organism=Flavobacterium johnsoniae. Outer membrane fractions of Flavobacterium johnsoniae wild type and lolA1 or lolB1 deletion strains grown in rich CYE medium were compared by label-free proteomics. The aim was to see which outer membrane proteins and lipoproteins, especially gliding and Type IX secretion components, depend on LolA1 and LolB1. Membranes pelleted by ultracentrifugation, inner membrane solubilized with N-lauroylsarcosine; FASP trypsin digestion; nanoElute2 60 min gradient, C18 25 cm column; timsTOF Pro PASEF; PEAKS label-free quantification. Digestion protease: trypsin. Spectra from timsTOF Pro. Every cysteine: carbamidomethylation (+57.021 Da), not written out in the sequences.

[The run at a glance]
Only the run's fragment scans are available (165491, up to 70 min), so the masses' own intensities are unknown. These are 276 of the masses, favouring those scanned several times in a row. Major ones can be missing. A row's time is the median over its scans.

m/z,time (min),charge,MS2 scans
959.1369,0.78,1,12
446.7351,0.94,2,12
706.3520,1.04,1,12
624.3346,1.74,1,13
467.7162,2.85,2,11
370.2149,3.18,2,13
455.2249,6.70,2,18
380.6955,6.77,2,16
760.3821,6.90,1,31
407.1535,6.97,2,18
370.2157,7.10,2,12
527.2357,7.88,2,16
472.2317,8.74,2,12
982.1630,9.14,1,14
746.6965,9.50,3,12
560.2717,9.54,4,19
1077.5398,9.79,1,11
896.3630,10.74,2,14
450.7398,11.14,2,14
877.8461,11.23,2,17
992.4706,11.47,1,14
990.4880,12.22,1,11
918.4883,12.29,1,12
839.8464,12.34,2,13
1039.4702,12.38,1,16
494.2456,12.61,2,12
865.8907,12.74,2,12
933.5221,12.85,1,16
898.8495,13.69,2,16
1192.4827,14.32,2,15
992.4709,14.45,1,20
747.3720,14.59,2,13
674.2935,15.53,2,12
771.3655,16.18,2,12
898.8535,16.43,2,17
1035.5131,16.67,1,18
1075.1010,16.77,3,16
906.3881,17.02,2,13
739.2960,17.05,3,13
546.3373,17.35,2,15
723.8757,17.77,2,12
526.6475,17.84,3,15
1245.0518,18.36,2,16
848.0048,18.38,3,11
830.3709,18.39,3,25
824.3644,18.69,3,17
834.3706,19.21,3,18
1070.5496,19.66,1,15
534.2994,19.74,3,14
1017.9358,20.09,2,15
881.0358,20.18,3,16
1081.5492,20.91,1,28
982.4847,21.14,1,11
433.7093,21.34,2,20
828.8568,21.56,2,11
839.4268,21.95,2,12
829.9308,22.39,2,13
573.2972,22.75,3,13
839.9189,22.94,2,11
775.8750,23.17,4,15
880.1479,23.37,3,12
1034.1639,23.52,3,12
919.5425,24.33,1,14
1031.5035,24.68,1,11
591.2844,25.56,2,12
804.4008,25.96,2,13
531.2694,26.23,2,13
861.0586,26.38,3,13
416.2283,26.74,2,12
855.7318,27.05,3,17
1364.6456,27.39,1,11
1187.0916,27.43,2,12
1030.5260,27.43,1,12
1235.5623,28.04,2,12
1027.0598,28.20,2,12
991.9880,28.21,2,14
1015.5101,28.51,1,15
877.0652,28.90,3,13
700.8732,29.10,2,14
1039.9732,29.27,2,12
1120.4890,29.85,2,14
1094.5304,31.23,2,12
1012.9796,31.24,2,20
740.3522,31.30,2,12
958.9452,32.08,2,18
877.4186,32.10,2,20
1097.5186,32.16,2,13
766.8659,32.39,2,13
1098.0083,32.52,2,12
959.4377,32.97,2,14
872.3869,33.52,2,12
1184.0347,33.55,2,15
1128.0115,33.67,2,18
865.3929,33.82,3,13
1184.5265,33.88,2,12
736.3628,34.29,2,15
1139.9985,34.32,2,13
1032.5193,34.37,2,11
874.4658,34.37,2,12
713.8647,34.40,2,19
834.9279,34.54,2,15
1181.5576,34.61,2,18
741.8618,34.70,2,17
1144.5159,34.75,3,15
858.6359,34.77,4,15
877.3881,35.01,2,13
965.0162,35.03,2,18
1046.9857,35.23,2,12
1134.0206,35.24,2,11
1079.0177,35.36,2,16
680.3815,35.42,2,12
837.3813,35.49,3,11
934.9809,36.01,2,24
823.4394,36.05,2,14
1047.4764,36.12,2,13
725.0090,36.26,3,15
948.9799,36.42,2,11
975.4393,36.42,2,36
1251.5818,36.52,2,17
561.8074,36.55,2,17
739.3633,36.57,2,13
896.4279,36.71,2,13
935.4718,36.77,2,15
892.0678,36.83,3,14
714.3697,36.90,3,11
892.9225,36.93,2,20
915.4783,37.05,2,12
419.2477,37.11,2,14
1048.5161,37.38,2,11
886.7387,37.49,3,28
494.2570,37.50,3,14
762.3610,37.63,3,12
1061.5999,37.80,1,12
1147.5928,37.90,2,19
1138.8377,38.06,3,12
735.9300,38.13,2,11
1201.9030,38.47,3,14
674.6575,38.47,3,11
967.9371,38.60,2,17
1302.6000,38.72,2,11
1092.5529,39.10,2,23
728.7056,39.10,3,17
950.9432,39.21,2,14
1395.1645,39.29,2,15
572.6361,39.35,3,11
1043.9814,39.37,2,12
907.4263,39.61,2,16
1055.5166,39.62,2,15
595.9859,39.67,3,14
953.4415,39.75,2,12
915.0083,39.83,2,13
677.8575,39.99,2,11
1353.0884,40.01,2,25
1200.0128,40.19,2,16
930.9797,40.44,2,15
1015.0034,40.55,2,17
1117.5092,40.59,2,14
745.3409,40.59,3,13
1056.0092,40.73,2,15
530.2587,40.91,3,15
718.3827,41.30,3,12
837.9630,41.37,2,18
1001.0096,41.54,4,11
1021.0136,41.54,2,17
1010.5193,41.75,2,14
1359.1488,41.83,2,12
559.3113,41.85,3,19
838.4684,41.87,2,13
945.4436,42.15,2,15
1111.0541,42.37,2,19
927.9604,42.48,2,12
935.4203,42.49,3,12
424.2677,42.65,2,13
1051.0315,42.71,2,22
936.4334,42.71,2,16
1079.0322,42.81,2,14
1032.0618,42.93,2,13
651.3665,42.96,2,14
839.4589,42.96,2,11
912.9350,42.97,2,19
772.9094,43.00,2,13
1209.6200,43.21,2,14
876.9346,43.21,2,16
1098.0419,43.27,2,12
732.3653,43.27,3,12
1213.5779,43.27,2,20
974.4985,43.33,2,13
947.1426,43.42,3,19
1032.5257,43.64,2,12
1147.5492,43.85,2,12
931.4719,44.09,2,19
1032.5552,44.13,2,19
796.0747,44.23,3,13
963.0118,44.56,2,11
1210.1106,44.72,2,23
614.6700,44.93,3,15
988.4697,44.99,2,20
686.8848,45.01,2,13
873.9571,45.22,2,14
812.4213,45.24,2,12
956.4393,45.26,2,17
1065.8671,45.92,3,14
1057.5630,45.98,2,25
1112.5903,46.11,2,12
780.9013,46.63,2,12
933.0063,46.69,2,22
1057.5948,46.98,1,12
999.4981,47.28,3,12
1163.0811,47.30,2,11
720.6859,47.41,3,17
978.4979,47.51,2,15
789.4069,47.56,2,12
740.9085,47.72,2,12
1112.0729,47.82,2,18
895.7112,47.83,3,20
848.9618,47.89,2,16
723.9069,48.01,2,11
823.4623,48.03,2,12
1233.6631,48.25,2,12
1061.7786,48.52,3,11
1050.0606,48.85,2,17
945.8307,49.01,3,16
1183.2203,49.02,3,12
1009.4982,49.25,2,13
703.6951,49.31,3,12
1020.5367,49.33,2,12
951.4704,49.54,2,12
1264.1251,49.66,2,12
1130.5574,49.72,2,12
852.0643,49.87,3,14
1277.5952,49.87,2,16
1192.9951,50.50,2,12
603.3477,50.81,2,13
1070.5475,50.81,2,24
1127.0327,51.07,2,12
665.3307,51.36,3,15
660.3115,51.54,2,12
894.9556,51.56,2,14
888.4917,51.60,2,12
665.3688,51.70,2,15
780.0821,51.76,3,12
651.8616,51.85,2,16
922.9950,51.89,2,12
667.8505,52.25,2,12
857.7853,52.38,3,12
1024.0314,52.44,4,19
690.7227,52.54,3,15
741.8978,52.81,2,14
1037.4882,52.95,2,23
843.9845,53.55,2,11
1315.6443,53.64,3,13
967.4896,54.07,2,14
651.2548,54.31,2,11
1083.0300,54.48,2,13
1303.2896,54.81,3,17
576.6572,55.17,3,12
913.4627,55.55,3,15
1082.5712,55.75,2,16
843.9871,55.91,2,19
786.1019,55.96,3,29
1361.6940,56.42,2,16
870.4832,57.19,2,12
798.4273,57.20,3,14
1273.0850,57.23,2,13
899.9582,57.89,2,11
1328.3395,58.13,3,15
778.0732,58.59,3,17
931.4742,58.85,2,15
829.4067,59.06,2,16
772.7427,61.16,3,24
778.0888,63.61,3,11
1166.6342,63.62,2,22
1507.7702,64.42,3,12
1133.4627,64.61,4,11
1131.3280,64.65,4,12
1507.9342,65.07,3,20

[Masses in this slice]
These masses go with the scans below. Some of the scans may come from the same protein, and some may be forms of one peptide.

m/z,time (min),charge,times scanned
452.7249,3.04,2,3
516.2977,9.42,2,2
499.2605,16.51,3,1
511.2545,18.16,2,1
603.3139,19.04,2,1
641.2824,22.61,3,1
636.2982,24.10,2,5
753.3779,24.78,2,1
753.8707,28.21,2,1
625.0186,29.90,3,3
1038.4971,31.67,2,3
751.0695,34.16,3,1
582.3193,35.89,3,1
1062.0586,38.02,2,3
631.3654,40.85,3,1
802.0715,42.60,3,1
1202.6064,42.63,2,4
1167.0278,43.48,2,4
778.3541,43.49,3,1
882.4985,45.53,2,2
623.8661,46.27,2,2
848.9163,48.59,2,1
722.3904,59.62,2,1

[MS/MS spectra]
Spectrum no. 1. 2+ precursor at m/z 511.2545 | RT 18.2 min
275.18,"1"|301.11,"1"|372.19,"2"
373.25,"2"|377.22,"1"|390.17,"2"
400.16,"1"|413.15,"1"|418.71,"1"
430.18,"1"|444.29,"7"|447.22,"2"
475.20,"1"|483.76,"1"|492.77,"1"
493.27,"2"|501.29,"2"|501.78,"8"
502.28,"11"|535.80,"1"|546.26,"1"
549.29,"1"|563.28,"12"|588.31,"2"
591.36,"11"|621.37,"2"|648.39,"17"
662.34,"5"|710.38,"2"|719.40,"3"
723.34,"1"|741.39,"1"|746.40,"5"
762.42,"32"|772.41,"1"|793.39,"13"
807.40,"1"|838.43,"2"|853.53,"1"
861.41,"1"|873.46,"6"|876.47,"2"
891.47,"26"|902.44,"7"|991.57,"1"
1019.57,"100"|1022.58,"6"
Peak identities:
y3: 377.22
y5: 563.28
y6: 662.34
y7: 793.39
Peptide call: EVMVDATTR - very likely
Likely also present: KENGFAVVR, 2+, precursor 510.28. Ions: y4 444.29, y5 591.36, y6 648.39, y7 762.42, y8 891.47

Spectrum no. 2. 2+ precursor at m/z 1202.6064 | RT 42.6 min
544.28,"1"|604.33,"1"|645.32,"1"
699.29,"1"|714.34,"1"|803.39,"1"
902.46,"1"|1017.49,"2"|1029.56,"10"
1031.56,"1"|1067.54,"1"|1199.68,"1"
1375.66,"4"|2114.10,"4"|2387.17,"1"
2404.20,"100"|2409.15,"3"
Peak identities:
b6: 544.28
y6: 604.33
b7: 645.32
b8-18: 714.34
b9: 803.39
b10: 902.46
b11: 1017.49
y11: 1029.56
y13: 1199.68
b15: 1375.66
precursor: 2404.20
Peptide call: SVSGNVTSAVDGMGIPGATVAVEGTK - very likely

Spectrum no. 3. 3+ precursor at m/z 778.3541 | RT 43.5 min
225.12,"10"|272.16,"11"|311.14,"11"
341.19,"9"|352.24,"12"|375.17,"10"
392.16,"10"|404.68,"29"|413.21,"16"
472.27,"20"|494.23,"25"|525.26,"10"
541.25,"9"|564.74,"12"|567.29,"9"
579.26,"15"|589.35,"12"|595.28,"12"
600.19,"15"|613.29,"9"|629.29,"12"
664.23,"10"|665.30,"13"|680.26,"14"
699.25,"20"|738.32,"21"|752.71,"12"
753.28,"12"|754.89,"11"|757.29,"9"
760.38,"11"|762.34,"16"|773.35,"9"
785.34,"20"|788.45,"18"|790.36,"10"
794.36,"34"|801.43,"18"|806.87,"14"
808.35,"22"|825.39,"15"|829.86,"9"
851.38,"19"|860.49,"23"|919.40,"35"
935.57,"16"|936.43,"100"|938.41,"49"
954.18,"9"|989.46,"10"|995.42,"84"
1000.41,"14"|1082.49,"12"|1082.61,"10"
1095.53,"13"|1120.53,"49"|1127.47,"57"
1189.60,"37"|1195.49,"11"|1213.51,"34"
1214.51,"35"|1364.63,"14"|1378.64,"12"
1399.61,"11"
Peak identities:
b3: 375.17
y4: 579.26
b7-18: 790.36
y6: 794.36
b7: 808.35
y7: 851.38
b8-17: 919.40
b8: 936.43
y8: 938.41
y9: 995.42
b10: 1120.53
y11-18: 1195.49
y11: 1213.51
y11 M+1: 1214.51
Peptide call: NPYFTNAQIASMGSGTNWMDK - very likely

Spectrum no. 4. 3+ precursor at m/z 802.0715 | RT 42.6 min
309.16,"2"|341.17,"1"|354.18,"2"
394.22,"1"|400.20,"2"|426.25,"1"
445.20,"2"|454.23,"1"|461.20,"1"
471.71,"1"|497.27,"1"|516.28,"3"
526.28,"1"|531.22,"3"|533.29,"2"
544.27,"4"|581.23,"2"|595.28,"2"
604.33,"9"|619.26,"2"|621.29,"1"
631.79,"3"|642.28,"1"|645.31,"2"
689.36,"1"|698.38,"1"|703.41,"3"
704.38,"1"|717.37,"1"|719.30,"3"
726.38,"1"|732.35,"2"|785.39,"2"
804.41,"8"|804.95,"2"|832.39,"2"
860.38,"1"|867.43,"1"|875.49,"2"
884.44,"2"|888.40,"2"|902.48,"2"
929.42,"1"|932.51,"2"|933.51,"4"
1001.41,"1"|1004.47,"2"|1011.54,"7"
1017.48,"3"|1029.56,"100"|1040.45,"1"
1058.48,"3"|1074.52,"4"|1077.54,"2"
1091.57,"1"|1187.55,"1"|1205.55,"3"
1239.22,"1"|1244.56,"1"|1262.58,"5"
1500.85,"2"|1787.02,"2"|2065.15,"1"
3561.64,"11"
Same neutral mass as scan 2, in a different charge state and at about the same time. The peaks in common include scan 2's b6, b7, b11, y6 and y11.
Peak identities:
b5: 445.20
internal PGATVA: 497.27
y5: 533.29
b6: 544.27
y6: 604.33
b7: 645.31
y7: 703.41
b8: 732.35
b9-18: 785.39
y9: 875.49
b10-18: 884.44
y10: 932.51
y11-18: 1011.54
b11: 1017.48
y11: 1029.56
b12: 1074.52
b13-18: 1187.55
b13: 1205.55
b14-18: 1244.56
b14: 1262.58
Peptide call: SVSGNVTSAVDGMGIPGATVAVEGTK - near certain

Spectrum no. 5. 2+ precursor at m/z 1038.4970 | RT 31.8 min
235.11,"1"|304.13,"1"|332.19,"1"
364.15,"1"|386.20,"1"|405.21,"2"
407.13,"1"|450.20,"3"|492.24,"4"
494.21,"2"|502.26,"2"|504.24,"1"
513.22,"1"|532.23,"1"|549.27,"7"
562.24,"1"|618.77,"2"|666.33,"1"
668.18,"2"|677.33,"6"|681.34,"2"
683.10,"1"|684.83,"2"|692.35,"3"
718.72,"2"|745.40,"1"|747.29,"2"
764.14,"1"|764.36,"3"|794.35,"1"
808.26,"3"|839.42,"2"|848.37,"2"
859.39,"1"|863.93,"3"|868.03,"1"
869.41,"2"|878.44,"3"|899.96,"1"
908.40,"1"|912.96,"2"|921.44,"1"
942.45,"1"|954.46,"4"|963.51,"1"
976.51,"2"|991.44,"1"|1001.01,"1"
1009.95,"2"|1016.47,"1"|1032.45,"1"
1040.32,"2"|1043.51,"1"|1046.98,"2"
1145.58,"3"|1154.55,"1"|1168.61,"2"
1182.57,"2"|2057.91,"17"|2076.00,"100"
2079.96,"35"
Peak identities:
b2: 235.11
b3-18: 304.13
y4: 405.21
b4: 450.20
y5: 492.24
b5-17: 532.23
b5: 549.27
b6: 677.33
y7: 692.35
b7: 764.36
y8: 839.42
y17-17^2: 869.41
b9: 908.40
y18^2: 921.44
y9: 954.46
b10-18: 991.44
precursor: 2076.00
Peptide call: YASQVQSGSTIDFTVSGSNK - near certain

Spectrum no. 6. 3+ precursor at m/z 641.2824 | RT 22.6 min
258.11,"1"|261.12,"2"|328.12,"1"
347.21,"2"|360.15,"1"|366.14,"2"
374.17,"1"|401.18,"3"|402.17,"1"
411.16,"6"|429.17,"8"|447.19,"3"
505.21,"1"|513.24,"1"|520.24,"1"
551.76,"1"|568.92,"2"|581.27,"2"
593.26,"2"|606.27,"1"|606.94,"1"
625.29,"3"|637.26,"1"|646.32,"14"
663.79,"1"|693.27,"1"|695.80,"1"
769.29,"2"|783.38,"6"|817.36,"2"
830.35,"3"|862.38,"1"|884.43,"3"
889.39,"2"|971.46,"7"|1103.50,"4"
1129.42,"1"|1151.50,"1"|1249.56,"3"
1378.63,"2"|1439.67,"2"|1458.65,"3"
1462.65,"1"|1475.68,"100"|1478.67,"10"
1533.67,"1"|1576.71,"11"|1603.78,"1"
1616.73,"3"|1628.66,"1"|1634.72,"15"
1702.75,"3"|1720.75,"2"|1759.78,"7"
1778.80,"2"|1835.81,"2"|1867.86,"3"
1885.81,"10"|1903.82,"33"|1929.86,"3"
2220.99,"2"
Peak identities:
b5-18: 328.12
y3: 347.21
internal PEF: 374.17
b6-18: 429.17
b6: 447.19
y10^2: 551.76
y11^2: 625.29
y6: 646.32
y7: 783.38
y15^2: 817.36
y8: 884.43
y17^2: 889.39
y9: 971.46
y11: 1249.56
y12: 1378.63
y13-17: 1458.65
y13: 1475.68
y14: 1576.71
y15-17: 1616.73
b17-18: 1628.66
y16-18: 1702.75
y16: 1720.75
y17-18: 1759.78
Peptide call: SGGSGTPEFMSTHPSDATR - near certain

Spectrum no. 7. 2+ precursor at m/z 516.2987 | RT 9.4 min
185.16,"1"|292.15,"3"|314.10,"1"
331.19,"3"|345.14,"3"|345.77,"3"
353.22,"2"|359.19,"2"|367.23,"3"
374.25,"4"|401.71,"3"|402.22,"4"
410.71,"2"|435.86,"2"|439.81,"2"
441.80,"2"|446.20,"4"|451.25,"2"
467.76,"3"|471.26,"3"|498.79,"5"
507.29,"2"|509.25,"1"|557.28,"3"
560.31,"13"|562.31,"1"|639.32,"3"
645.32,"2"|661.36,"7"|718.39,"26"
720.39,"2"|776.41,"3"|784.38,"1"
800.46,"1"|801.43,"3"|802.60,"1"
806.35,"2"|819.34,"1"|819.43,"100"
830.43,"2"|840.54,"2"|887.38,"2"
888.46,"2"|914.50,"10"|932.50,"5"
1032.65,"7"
Peak identities:
y6^2: 331.19
internal GTAD: 345.14
b4-18: 353.22
y3: 374.25
y8-17^2: 401.71
y4-18: 471.26
precursor-18^2: 507.29
y5: 560.31
y6: 661.36
y7: 718.39
y8-18: 801.43
y8: 819.43
y9-18: 914.50
y9: 932.50
Peptide call: VITGTADAKR - near certain

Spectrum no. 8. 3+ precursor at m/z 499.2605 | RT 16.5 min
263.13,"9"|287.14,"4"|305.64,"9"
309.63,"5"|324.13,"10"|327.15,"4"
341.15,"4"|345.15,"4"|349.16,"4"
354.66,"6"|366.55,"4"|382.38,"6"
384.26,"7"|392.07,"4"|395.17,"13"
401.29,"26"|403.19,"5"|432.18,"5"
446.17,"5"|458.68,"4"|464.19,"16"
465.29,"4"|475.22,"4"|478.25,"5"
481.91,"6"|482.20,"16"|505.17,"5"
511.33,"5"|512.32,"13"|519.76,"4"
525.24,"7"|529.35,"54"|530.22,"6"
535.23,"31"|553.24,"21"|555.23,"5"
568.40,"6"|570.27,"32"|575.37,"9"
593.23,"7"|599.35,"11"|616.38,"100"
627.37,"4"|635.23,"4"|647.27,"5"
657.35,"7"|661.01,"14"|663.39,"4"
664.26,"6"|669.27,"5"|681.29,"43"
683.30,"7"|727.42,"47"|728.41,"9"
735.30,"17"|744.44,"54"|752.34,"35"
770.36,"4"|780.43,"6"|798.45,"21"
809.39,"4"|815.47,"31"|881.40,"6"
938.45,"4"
Peak identities:
b3: 324.13
b7^2: 341.15
y3-17: 384.26
b4: 395.17
y3: 401.29
b9-17^2: 432.18
b5-18: 464.19
b10-18^2: 475.22
b5: 482.20
y4-18: 511.33
y4-17: 512.32
a6: 525.24
y4: 529.35
b6-18: 535.23
b6: 553.24
y5-17: 599.35
y5: 616.38
b7-17: 664.26
b7: 681.29
y6-17: 727.42
b8-17: 735.30
y6: 744.44
b8: 752.34
y7-17: 798.45
y7: 815.47
Peptide call: ADHASAQAQSQLIR - near certain

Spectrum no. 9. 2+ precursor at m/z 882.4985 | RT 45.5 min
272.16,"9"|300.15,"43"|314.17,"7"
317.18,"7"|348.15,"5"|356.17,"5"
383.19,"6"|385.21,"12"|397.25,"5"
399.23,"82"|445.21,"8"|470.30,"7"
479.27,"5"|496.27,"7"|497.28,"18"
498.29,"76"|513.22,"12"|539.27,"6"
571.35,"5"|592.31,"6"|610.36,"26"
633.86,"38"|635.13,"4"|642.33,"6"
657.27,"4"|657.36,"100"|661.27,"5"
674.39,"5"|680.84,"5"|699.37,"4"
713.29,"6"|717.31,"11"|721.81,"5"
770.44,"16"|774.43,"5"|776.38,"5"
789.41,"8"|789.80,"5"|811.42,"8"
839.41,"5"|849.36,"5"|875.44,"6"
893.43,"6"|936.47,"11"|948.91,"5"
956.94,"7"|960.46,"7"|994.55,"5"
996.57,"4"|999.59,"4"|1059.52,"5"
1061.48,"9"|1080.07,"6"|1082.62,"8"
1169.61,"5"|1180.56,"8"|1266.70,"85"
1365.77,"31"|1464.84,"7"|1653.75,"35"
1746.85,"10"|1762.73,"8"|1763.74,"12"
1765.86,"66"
Peak identities:
a3: 272.16
b3: 300.15
b4: 399.23
a5: 470.30
b5: 498.29
internal PSQAII: 610.36
y12^2: 633.86
y6: 657.36
y13-18^2: 674.39
y7: 770.44
b10: 994.55
y10: 1082.62
y12: 1266.70
y13: 1365.77
y14: 1464.84
Peptide call: DAIVVPSQAIIPIQDGK - very likely

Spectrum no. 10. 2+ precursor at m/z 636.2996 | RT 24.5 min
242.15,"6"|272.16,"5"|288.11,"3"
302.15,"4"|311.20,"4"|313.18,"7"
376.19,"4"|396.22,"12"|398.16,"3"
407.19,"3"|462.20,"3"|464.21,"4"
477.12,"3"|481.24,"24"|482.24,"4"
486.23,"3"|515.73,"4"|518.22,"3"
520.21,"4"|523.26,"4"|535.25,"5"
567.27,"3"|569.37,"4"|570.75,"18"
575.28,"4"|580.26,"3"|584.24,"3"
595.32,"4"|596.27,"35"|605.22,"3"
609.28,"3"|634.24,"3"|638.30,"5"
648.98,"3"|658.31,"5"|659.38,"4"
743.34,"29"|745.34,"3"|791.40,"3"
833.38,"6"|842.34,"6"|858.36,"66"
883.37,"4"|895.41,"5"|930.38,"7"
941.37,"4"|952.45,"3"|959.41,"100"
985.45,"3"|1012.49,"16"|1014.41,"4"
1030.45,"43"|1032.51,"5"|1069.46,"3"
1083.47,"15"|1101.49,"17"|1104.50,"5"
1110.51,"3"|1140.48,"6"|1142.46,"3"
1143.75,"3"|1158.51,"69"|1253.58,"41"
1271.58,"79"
Peak identities:
b3: 242.15
b4: 313.18
b5-18: 396.22
y3-17: 407.19
y4-17: 464.21
y4: 481.24
y9^2: 515.73
y11-18^2: 570.75
y5: 596.27
y6: 743.34
y7: 858.36
y8: 959.41
y9: 1030.45
y10-18: 1083.47
y10: 1101.49
y11: 1158.51
precursor: 1271.58
Peptide call: IGAATDFDGNYK - near certain

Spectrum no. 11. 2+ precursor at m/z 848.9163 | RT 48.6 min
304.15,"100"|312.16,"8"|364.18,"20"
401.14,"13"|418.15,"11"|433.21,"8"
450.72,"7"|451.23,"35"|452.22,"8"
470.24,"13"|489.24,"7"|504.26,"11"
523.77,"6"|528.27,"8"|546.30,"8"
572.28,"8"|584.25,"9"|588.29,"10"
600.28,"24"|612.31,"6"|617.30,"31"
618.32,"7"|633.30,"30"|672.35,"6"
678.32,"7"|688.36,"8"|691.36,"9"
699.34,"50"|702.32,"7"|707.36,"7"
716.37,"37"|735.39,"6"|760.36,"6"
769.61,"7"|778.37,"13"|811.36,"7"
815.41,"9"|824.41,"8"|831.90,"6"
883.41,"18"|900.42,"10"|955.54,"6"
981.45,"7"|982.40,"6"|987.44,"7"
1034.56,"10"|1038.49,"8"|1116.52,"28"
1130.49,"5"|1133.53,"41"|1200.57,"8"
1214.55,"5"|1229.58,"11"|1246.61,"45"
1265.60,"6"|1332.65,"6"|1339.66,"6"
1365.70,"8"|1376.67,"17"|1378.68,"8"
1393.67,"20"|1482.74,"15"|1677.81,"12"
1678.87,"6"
Peak identities:
y3: 304.15
y4-18: 433.21
y4: 451.23
b4-18: 452.22
b4: 470.24
internal NLNF: 489.24
y5-18: 546.30
b5-17: 600.28
b5: 617.30
b6-17: 699.34
b6: 716.37
b8-17: 900.42
y9: 981.45
b9-17: 987.44
b10: 1133.53
b11-17: 1229.58
b11: 1246.61
b12: 1393.67
Peptide call: QNLNFVSNSELFPTS - very likely

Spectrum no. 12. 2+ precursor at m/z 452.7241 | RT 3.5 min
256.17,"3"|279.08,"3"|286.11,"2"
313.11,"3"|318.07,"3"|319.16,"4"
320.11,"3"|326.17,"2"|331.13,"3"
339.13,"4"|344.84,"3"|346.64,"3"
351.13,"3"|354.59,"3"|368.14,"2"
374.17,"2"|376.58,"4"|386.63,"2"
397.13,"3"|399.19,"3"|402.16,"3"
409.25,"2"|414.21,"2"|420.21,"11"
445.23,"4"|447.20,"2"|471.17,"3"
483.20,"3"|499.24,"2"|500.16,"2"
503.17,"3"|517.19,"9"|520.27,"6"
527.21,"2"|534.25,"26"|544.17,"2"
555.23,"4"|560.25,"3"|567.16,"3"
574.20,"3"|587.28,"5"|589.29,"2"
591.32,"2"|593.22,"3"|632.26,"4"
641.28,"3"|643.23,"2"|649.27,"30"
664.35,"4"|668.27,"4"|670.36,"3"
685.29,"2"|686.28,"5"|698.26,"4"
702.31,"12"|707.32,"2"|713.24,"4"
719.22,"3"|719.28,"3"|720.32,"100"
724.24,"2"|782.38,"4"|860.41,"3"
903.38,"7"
Peak identities:
b3: 256.17
y3: 319.16
internal DNT: 331.13
internal ADNT: 402.16
y4: 420.21
y5: 534.25
y6: 649.27
y7-18: 702.31
y7: 720.32
Peptide call: AIADNTDGK - near certain

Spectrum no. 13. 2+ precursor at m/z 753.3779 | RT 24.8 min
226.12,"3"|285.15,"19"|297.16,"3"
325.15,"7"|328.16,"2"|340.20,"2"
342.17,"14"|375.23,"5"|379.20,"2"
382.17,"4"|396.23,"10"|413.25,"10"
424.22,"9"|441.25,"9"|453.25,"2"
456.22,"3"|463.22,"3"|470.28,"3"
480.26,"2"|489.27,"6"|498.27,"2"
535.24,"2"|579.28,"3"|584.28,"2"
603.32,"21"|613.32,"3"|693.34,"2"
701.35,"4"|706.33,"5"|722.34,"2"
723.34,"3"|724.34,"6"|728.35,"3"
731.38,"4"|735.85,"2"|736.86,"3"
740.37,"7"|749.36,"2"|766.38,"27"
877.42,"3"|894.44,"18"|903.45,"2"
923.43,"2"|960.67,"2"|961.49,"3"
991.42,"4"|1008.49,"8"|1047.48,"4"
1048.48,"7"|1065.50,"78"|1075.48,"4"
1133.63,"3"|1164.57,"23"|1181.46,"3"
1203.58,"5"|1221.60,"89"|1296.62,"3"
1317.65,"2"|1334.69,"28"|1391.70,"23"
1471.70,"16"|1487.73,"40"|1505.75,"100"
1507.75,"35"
Peak identities:
b3: 285.15
b4-17: 325.15
internal GVGN: 328.16
b4: 342.17
y3: 375.23
a5: 413.25
b5-17: 424.22
b5: 441.25
b6-18: 480.26
y4: 489.27
b6: 498.27
y5: 603.32
b8-17: 723.34
b8: 740.37
y6-17: 749.36
y6: 766.38
y7-17: 877.42
y7: 894.44
y8: 1008.49
y9-18: 1047.48
y9-17: 1048.48
y9: 1065.50
y10: 1164.57
y11-18: 1203.58
y11: 1221.60
y12-17: 1317.65
y12: 1334.69
y13: 1391.70
precursor: 1505.75
Peptide call: NGIGVGNQYNNSLR - near certain

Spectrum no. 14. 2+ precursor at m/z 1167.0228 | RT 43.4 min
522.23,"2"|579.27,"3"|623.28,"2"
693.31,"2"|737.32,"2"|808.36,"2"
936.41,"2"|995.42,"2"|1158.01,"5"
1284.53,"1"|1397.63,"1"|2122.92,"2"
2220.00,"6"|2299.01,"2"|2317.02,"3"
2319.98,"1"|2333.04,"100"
Same neutral mass as scan 3, at another charge and at about the same time. Recurring here: scan 3's b7, b8, y4 and y9.
Peak identities:
b4: 522.23
y4: 579.27
b5: 623.28
y5: 693.31
b6: 737.32
b7: 808.36
b8: 936.41
y9: 995.42
precursor-18^2: 1158.01
y12: 1284.53
y13: 1397.63
precursor: 2333.04
Peptide call: NPYFTNAQIASMGSGTNWMDK - very likely

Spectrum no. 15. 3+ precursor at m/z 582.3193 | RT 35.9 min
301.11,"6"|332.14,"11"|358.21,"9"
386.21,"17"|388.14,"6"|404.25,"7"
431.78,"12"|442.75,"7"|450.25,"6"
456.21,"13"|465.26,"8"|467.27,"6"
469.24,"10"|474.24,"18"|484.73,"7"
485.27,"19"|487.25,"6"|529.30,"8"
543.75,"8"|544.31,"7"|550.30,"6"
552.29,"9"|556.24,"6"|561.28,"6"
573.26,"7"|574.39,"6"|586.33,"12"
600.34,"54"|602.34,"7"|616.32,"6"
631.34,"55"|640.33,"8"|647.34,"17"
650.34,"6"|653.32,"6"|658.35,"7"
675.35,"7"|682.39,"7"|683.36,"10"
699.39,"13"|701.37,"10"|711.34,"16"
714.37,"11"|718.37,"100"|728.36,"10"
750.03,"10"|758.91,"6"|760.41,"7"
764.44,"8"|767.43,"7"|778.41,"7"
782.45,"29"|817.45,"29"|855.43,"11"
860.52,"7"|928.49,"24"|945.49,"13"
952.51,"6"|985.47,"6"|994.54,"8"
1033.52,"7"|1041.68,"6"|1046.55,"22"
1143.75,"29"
Peak identities:
internal VTNA: 386.21
internal SGEN: 388.14
b5: 529.30
b6: 600.34
y6: 631.34
b7-17: 682.39
y7: 718.37
b8-18: 782.45
y8: 817.45
y9-17: 928.49
y9: 945.49
y10: 1046.55
Peptide call: TLVTNAVTQVSGENLAK - very likely

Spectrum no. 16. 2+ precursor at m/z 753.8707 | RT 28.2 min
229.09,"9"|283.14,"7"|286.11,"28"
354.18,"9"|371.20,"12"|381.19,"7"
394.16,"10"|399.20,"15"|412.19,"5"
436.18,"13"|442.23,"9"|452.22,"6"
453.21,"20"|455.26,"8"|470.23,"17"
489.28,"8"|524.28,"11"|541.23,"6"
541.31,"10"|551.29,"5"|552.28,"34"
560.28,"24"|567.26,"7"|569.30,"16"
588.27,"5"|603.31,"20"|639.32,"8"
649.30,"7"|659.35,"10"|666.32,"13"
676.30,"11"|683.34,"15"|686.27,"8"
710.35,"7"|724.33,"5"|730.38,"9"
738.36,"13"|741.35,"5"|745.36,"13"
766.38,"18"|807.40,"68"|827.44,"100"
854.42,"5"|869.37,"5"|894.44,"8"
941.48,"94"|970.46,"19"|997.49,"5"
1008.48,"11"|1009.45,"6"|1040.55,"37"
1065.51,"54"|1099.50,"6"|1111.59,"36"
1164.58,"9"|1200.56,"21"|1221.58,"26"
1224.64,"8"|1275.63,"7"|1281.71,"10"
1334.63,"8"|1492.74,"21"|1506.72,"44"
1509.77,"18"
Relative to scan 13, the neutral mass is about 0.99 Da heavier. The peaks in common include that scan's y4, y5, y6, y7, y8, y9, y10 and y11. Moved by the same mass: that scan's b5 to 442.23, b8 to 741.35.
Peak identities:
b5: 442.23
y4: 489.28
y5: 603.31
b8-17: 724.33
b8: 741.35
precursor-17^2: 745.36
y6: 766.38
y7: 894.44
y8: 1008.48
y9: 1065.51
y10: 1164.58
y11: 1221.58
precursor: 1506.72
Peptide call: N[+0.9840]GIGVGNQYNNSLR - very likely

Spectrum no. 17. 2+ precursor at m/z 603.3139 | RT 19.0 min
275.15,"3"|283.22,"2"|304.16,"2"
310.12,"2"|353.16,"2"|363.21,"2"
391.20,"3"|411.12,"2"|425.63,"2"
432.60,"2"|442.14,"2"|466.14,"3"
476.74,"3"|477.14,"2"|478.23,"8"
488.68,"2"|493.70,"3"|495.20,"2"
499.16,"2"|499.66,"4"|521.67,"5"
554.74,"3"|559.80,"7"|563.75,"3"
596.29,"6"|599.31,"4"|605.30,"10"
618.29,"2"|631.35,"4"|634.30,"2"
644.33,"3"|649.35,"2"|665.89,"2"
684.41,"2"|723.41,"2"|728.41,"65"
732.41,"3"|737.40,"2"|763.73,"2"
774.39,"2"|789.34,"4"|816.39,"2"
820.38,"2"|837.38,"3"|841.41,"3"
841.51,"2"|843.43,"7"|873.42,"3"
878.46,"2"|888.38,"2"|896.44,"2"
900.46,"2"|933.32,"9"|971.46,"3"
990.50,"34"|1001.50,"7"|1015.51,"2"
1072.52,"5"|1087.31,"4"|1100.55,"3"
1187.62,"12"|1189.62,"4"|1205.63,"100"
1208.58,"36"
Peak identities: none
Peptide call: unknown

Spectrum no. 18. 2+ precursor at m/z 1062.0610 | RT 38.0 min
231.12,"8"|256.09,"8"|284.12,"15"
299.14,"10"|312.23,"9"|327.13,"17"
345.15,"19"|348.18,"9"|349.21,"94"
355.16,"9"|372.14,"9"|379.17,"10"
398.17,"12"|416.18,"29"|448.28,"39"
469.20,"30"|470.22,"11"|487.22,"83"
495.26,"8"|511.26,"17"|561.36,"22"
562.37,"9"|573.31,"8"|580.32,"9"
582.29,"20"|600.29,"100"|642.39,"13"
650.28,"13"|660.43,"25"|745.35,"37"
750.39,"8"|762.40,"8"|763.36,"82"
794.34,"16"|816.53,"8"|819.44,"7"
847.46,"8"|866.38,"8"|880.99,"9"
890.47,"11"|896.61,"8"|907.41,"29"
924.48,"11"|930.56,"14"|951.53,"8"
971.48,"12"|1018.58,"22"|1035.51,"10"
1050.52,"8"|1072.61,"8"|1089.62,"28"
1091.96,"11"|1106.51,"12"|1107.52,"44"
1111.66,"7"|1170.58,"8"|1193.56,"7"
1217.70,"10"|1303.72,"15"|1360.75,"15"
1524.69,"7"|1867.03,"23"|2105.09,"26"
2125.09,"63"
Peak identities:
internal VVL: 312.23
b4-18: 327.13
b4: 345.15
y3: 349.21
b5-18: 398.17
b5: 416.18
y4: 448.28
b6-18: 469.20
b6: 487.22
y5: 561.36
b7-18: 582.29
b7: 600.29
y6: 660.43
b8-18: 745.35
y15^2: 762.40
b8: 763.36
y8: 816.53
y18-18^2: 880.99
b10: 907.41
y9: 930.56
b12: 1106.51
b13: 1193.56
y13: 1303.72
y14: 1360.75
Peptide call: DAASAAIYGSQASNGVVLVTTK - near certain

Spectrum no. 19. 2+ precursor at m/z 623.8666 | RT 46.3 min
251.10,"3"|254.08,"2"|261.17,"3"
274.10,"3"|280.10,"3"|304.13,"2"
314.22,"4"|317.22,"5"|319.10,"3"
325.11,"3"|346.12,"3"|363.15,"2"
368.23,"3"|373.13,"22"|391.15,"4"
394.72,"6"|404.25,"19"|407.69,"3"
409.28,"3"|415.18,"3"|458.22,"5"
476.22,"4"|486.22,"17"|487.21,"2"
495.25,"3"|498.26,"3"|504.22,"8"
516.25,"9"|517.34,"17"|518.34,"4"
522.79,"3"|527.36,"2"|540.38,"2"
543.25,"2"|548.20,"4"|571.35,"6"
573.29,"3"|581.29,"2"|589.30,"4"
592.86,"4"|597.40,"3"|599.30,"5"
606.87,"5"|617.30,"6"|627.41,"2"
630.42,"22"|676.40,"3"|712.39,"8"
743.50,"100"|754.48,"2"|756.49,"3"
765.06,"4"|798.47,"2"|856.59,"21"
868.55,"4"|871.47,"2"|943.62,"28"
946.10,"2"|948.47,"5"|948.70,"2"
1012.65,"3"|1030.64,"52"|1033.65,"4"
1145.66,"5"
Peak identities:
y3: 317.22
b4-18: 373.13
b4: 391.15
y4: 404.25
b5-18: 486.22
b5: 504.22
y5: 517.34
b6-18: 599.30
b6: 617.30
y6: 630.42
b7-18: 712.39
y7: 743.50
y8: 856.59
y9: 943.62
y10-18: 1012.65
y10: 1030.64
y11: 1145.66
Peptide call: TDSSILILSGLK - near certain

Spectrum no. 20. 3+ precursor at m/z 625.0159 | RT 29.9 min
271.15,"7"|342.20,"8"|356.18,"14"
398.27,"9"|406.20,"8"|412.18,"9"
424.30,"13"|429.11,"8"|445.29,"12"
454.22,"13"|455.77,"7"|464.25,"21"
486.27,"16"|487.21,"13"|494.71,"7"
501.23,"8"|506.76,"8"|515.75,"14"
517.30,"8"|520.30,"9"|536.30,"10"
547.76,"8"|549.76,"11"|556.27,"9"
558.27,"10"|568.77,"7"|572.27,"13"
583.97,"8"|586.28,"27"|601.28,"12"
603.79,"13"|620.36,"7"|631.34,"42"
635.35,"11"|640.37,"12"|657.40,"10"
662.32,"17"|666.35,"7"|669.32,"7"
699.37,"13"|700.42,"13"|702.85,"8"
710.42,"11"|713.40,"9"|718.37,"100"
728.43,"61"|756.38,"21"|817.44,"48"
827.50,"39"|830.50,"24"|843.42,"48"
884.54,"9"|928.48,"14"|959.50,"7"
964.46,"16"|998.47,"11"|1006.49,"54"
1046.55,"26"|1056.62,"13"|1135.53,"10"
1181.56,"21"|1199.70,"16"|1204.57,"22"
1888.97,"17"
Relative to scan 15, the neutral mass is about 128.09 Da heavier. Recurring here: that scan's y6, y7, y8 and y10. Shifted by that mass: scan 15's b5 to 657.40 (b6 here), b6 to 728.43 (b7 here).
Peak identities:
b4-18: 424.30
b9-18^2: 455.77
y9-18^2: 464.25
b10-17^2: 520.30
y6: 631.34
b6-17: 640.37
b6: 657.40
b7-18: 710.42
y7: 718.37
b7: 728.43
y8: 817.44
b8: 827.50
y9-17: 928.48
y10: 1046.55
b10: 1056.62
Peptide call: KTLVTNAVTQVSGENLAK - very likely

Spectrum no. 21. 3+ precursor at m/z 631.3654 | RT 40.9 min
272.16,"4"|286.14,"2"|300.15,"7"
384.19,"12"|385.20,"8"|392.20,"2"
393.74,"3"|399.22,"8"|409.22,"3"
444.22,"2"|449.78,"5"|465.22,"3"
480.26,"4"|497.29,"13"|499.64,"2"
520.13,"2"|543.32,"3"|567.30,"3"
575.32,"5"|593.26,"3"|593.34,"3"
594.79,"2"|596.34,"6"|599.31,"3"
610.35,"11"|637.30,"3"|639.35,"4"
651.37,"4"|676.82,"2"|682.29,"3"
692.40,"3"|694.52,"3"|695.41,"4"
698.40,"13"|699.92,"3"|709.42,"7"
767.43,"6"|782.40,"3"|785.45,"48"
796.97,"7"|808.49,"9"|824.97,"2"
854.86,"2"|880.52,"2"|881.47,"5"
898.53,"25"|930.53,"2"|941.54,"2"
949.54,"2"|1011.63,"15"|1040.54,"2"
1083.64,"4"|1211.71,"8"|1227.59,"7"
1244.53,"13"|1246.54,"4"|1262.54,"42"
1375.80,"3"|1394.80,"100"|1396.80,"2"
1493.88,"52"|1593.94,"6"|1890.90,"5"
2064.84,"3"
Relative to scan 9, this peptide measures about 128.09 Da heavier. The peaks in common include that scan's b3 and b4. Shifted by that mass: that scan's y6 to 785.45 (y7 here), y7 to 898.53 (y8 here), y12 to 1394.80 (y13 here), y13 to 1493.88 (y14 here).
Peak identities:
a3: 272.16
b3: 300.15
internal PSQA: 384.19
b4: 399.22
y8^2: 449.78
y5: 575.32
y7-18: 767.43
y7: 785.45
y15^2: 796.97
y8-18: 880.52
b9: 881.47
y8: 898.53
y9: 1011.63
y13: 1394.80
y14: 1493.88
Peptide call: DAIVVPSQAIIPIQDGKK - very likely

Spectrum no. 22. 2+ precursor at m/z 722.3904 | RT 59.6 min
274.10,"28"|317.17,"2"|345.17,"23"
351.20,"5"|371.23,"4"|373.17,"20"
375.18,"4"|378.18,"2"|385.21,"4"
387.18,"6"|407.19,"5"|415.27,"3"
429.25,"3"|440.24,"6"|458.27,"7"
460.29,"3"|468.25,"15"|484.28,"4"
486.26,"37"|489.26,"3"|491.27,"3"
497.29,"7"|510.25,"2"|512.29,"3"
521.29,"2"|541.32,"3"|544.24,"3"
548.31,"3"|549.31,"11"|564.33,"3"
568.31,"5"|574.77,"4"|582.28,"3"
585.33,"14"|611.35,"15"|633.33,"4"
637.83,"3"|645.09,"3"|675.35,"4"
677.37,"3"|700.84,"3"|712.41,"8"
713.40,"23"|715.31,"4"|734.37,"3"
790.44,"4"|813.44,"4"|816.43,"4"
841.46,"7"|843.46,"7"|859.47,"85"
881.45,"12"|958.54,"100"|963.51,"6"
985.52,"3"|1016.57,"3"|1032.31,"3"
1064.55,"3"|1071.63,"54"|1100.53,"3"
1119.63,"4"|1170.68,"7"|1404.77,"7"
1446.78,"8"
Peak identities:
b3: 274.10
y3: 351.20
b4: 373.17
internal GDVL: 385.21
a5: 458.27
b5-18: 468.25
b5: 486.26
b6: 585.33
y5: 611.35
y6: 712.41
precursor-18^2: 713.40
y7-18: 841.46
y7: 859.47
y8: 958.54
y9: 1071.63
y10: 1170.68
Peptide call: TGDVLVFTFIGFK - very likely

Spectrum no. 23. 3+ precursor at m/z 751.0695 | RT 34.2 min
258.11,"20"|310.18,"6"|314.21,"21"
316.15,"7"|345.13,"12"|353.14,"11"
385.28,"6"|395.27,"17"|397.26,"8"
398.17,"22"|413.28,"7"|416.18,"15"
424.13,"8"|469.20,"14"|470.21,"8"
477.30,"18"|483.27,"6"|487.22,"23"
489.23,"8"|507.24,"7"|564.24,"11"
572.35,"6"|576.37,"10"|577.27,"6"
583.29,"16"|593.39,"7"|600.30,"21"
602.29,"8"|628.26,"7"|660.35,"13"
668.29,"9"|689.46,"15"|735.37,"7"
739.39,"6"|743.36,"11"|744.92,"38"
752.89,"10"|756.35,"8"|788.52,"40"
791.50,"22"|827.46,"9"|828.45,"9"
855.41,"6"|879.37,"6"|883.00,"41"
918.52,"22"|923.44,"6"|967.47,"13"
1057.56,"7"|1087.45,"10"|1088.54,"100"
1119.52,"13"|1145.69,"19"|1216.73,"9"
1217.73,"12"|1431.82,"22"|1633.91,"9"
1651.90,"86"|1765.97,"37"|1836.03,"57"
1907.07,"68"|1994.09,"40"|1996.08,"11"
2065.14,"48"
Relative to scan 18, the neutral mass is about 128.08 Da heavier. Recurring here: scan 18's b5, b6 and b7. Shifted by that mass: scan 18's y4 to 576.37 (y5 here), y5 to 689.46 (y6 here), y13 to 1431.82 (y14 here).
Peak identities:
b3: 258.11
b5-18: 398.17
internal VLVT: 413.28
b5: 416.18
b6-18: 469.20
y4: 477.30
b6: 487.22
y5: 576.37
b7: 600.30
y6: 689.46
y15^2: 744.92
y17^2: 883.00
y18^2: 918.52
y11: 1145.69
y12: 1216.73
y12 M+1: 1217.73
y14: 1431.82
y16-18: 1633.91
y16: 1651.90
y18: 1836.03
y19: 1907.07
y20: 1994.09
y21: 2065.14
Peptide call: DAASAAIYGSQASNGVVLVTTKK - near certain

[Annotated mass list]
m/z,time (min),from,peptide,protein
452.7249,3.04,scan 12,AIADNTDGK,"Membrane fusion protein, multidrug efflux system (A0A1M6TX64)"
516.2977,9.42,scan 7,VITGTADAKR,"Hypothetical lipoprotein, peptidase family M48, Ste24p (A5FGA1)"
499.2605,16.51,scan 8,ADHASAQAQSQLIR,"Membrane fusion protein, multidrug efflux system (A0A1M6TX64)"
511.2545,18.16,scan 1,EVMVDATTR,"Membrane fusion protein, multidrug efflux system (A0A1M6TX64)"
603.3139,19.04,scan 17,unlabelled,-
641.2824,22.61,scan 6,SGGSGTPEFMSTHPSDATR,"Hypothetical lipoprotein, peptidase family M48, Ste24p (A5FGA1)"
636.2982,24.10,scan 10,IGAATDFDGNYK,SusC-like TonB-dependent receptor (A5FLW0)
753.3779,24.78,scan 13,NGIGVGNQYNNSLR,SusC-like TonB-dependent receptor (A5FLW0)
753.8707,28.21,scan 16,N[+0.9840]GIGVGNQYNNSLR,SusC-like TonB-dependent receptor (A5FLW0)
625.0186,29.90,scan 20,KTLVTNAVTQVSGENLAK,SusC-like TonB-dependent receptor (A5FLW0)
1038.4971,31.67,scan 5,YASQVQSGSTIDFTVSGSNK,"Membrane fusion protein, multidrug efflux system (A0A1M6TX64)"
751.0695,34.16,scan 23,DAASAAIYGSQASNGVVLVTTKK,SusC-like TonB-dependent receptor (A5FLW0)
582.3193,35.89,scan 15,TLVTNAVTQVSGENLAK,SusC-like TonB-dependent receptor (A5FLW0)
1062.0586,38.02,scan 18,DAASAAIYGSQASNGVVLVTTK,SusC-like TonB-dependent receptor (A5FLW0)
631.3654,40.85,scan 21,DAIVVPSQAIIPIQDGKK,"Membrane fusion protein, multidrug efflux system (A0A1M6TX64)"
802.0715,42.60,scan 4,SVSGNVTSAVDGMGIPGATVAVEGTK,SusC-like TonB-dependent receptor (A5FLW0)
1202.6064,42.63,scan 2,SVSGNVTSAVDGMGIPGATVAVEGTK,SusC-like TonB-dependent receptor (A5FLW0)
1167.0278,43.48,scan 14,NPYFTNAQIASMGSGTNWMDK,SusC-like TonB-dependent receptor (A5FLW0)
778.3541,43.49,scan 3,NPYFTNAQIASMGSGTNWMDK,SusC-like TonB-dependent receptor (A5FLW0)
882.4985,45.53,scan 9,DAIVVPSQAIIPIQDGK,"Membrane fusion protein, multidrug efflux system (A0A1M6TX64)"
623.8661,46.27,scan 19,TDSSILILSGLK,"Membrane fusion protein, multidrug efflux system (A0A1M6TX64)"
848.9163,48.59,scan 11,QNLNFVSNSELFPTS,"Hypothetical lipoprotein, peptidase family M48, Ste24p (A5FGA1)"
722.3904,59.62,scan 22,TGDVLVFTFIGFK,SusC-like TonB-dependent receptor (A5FLW0)

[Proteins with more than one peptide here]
- Scans 1, 5, 8, 9, 12, 19 and 21: 7 peptides of Membrane fusion protein, multidrug efflux system (SAMN05444388_11043, A0A1M6TX64). These scans cover residues 146-159, 211-230, 254-262, 280-297 and 308-328 of its 352 residues.
- Scans 2, 3, 4, 10, 13, 14, 15, 16, 18, 20, 22 and 23: 9 peptides of SusC-like TonB-dependent receptor (Fjoh_0782, A5FLW0). These scans cover residues 36-73, 78-90, 126-143, 216-238, 284-304 and 381-394 of its 1043 residues.
- Scans 6, 7 and 11: 3 peptides of Hypothetical lipoprotein, peptidase family M48, Ste24p (Fjoh_2747, A5FGA1). These scans cover residues 26-40, 53-62 and 229-247 of its 269 residues.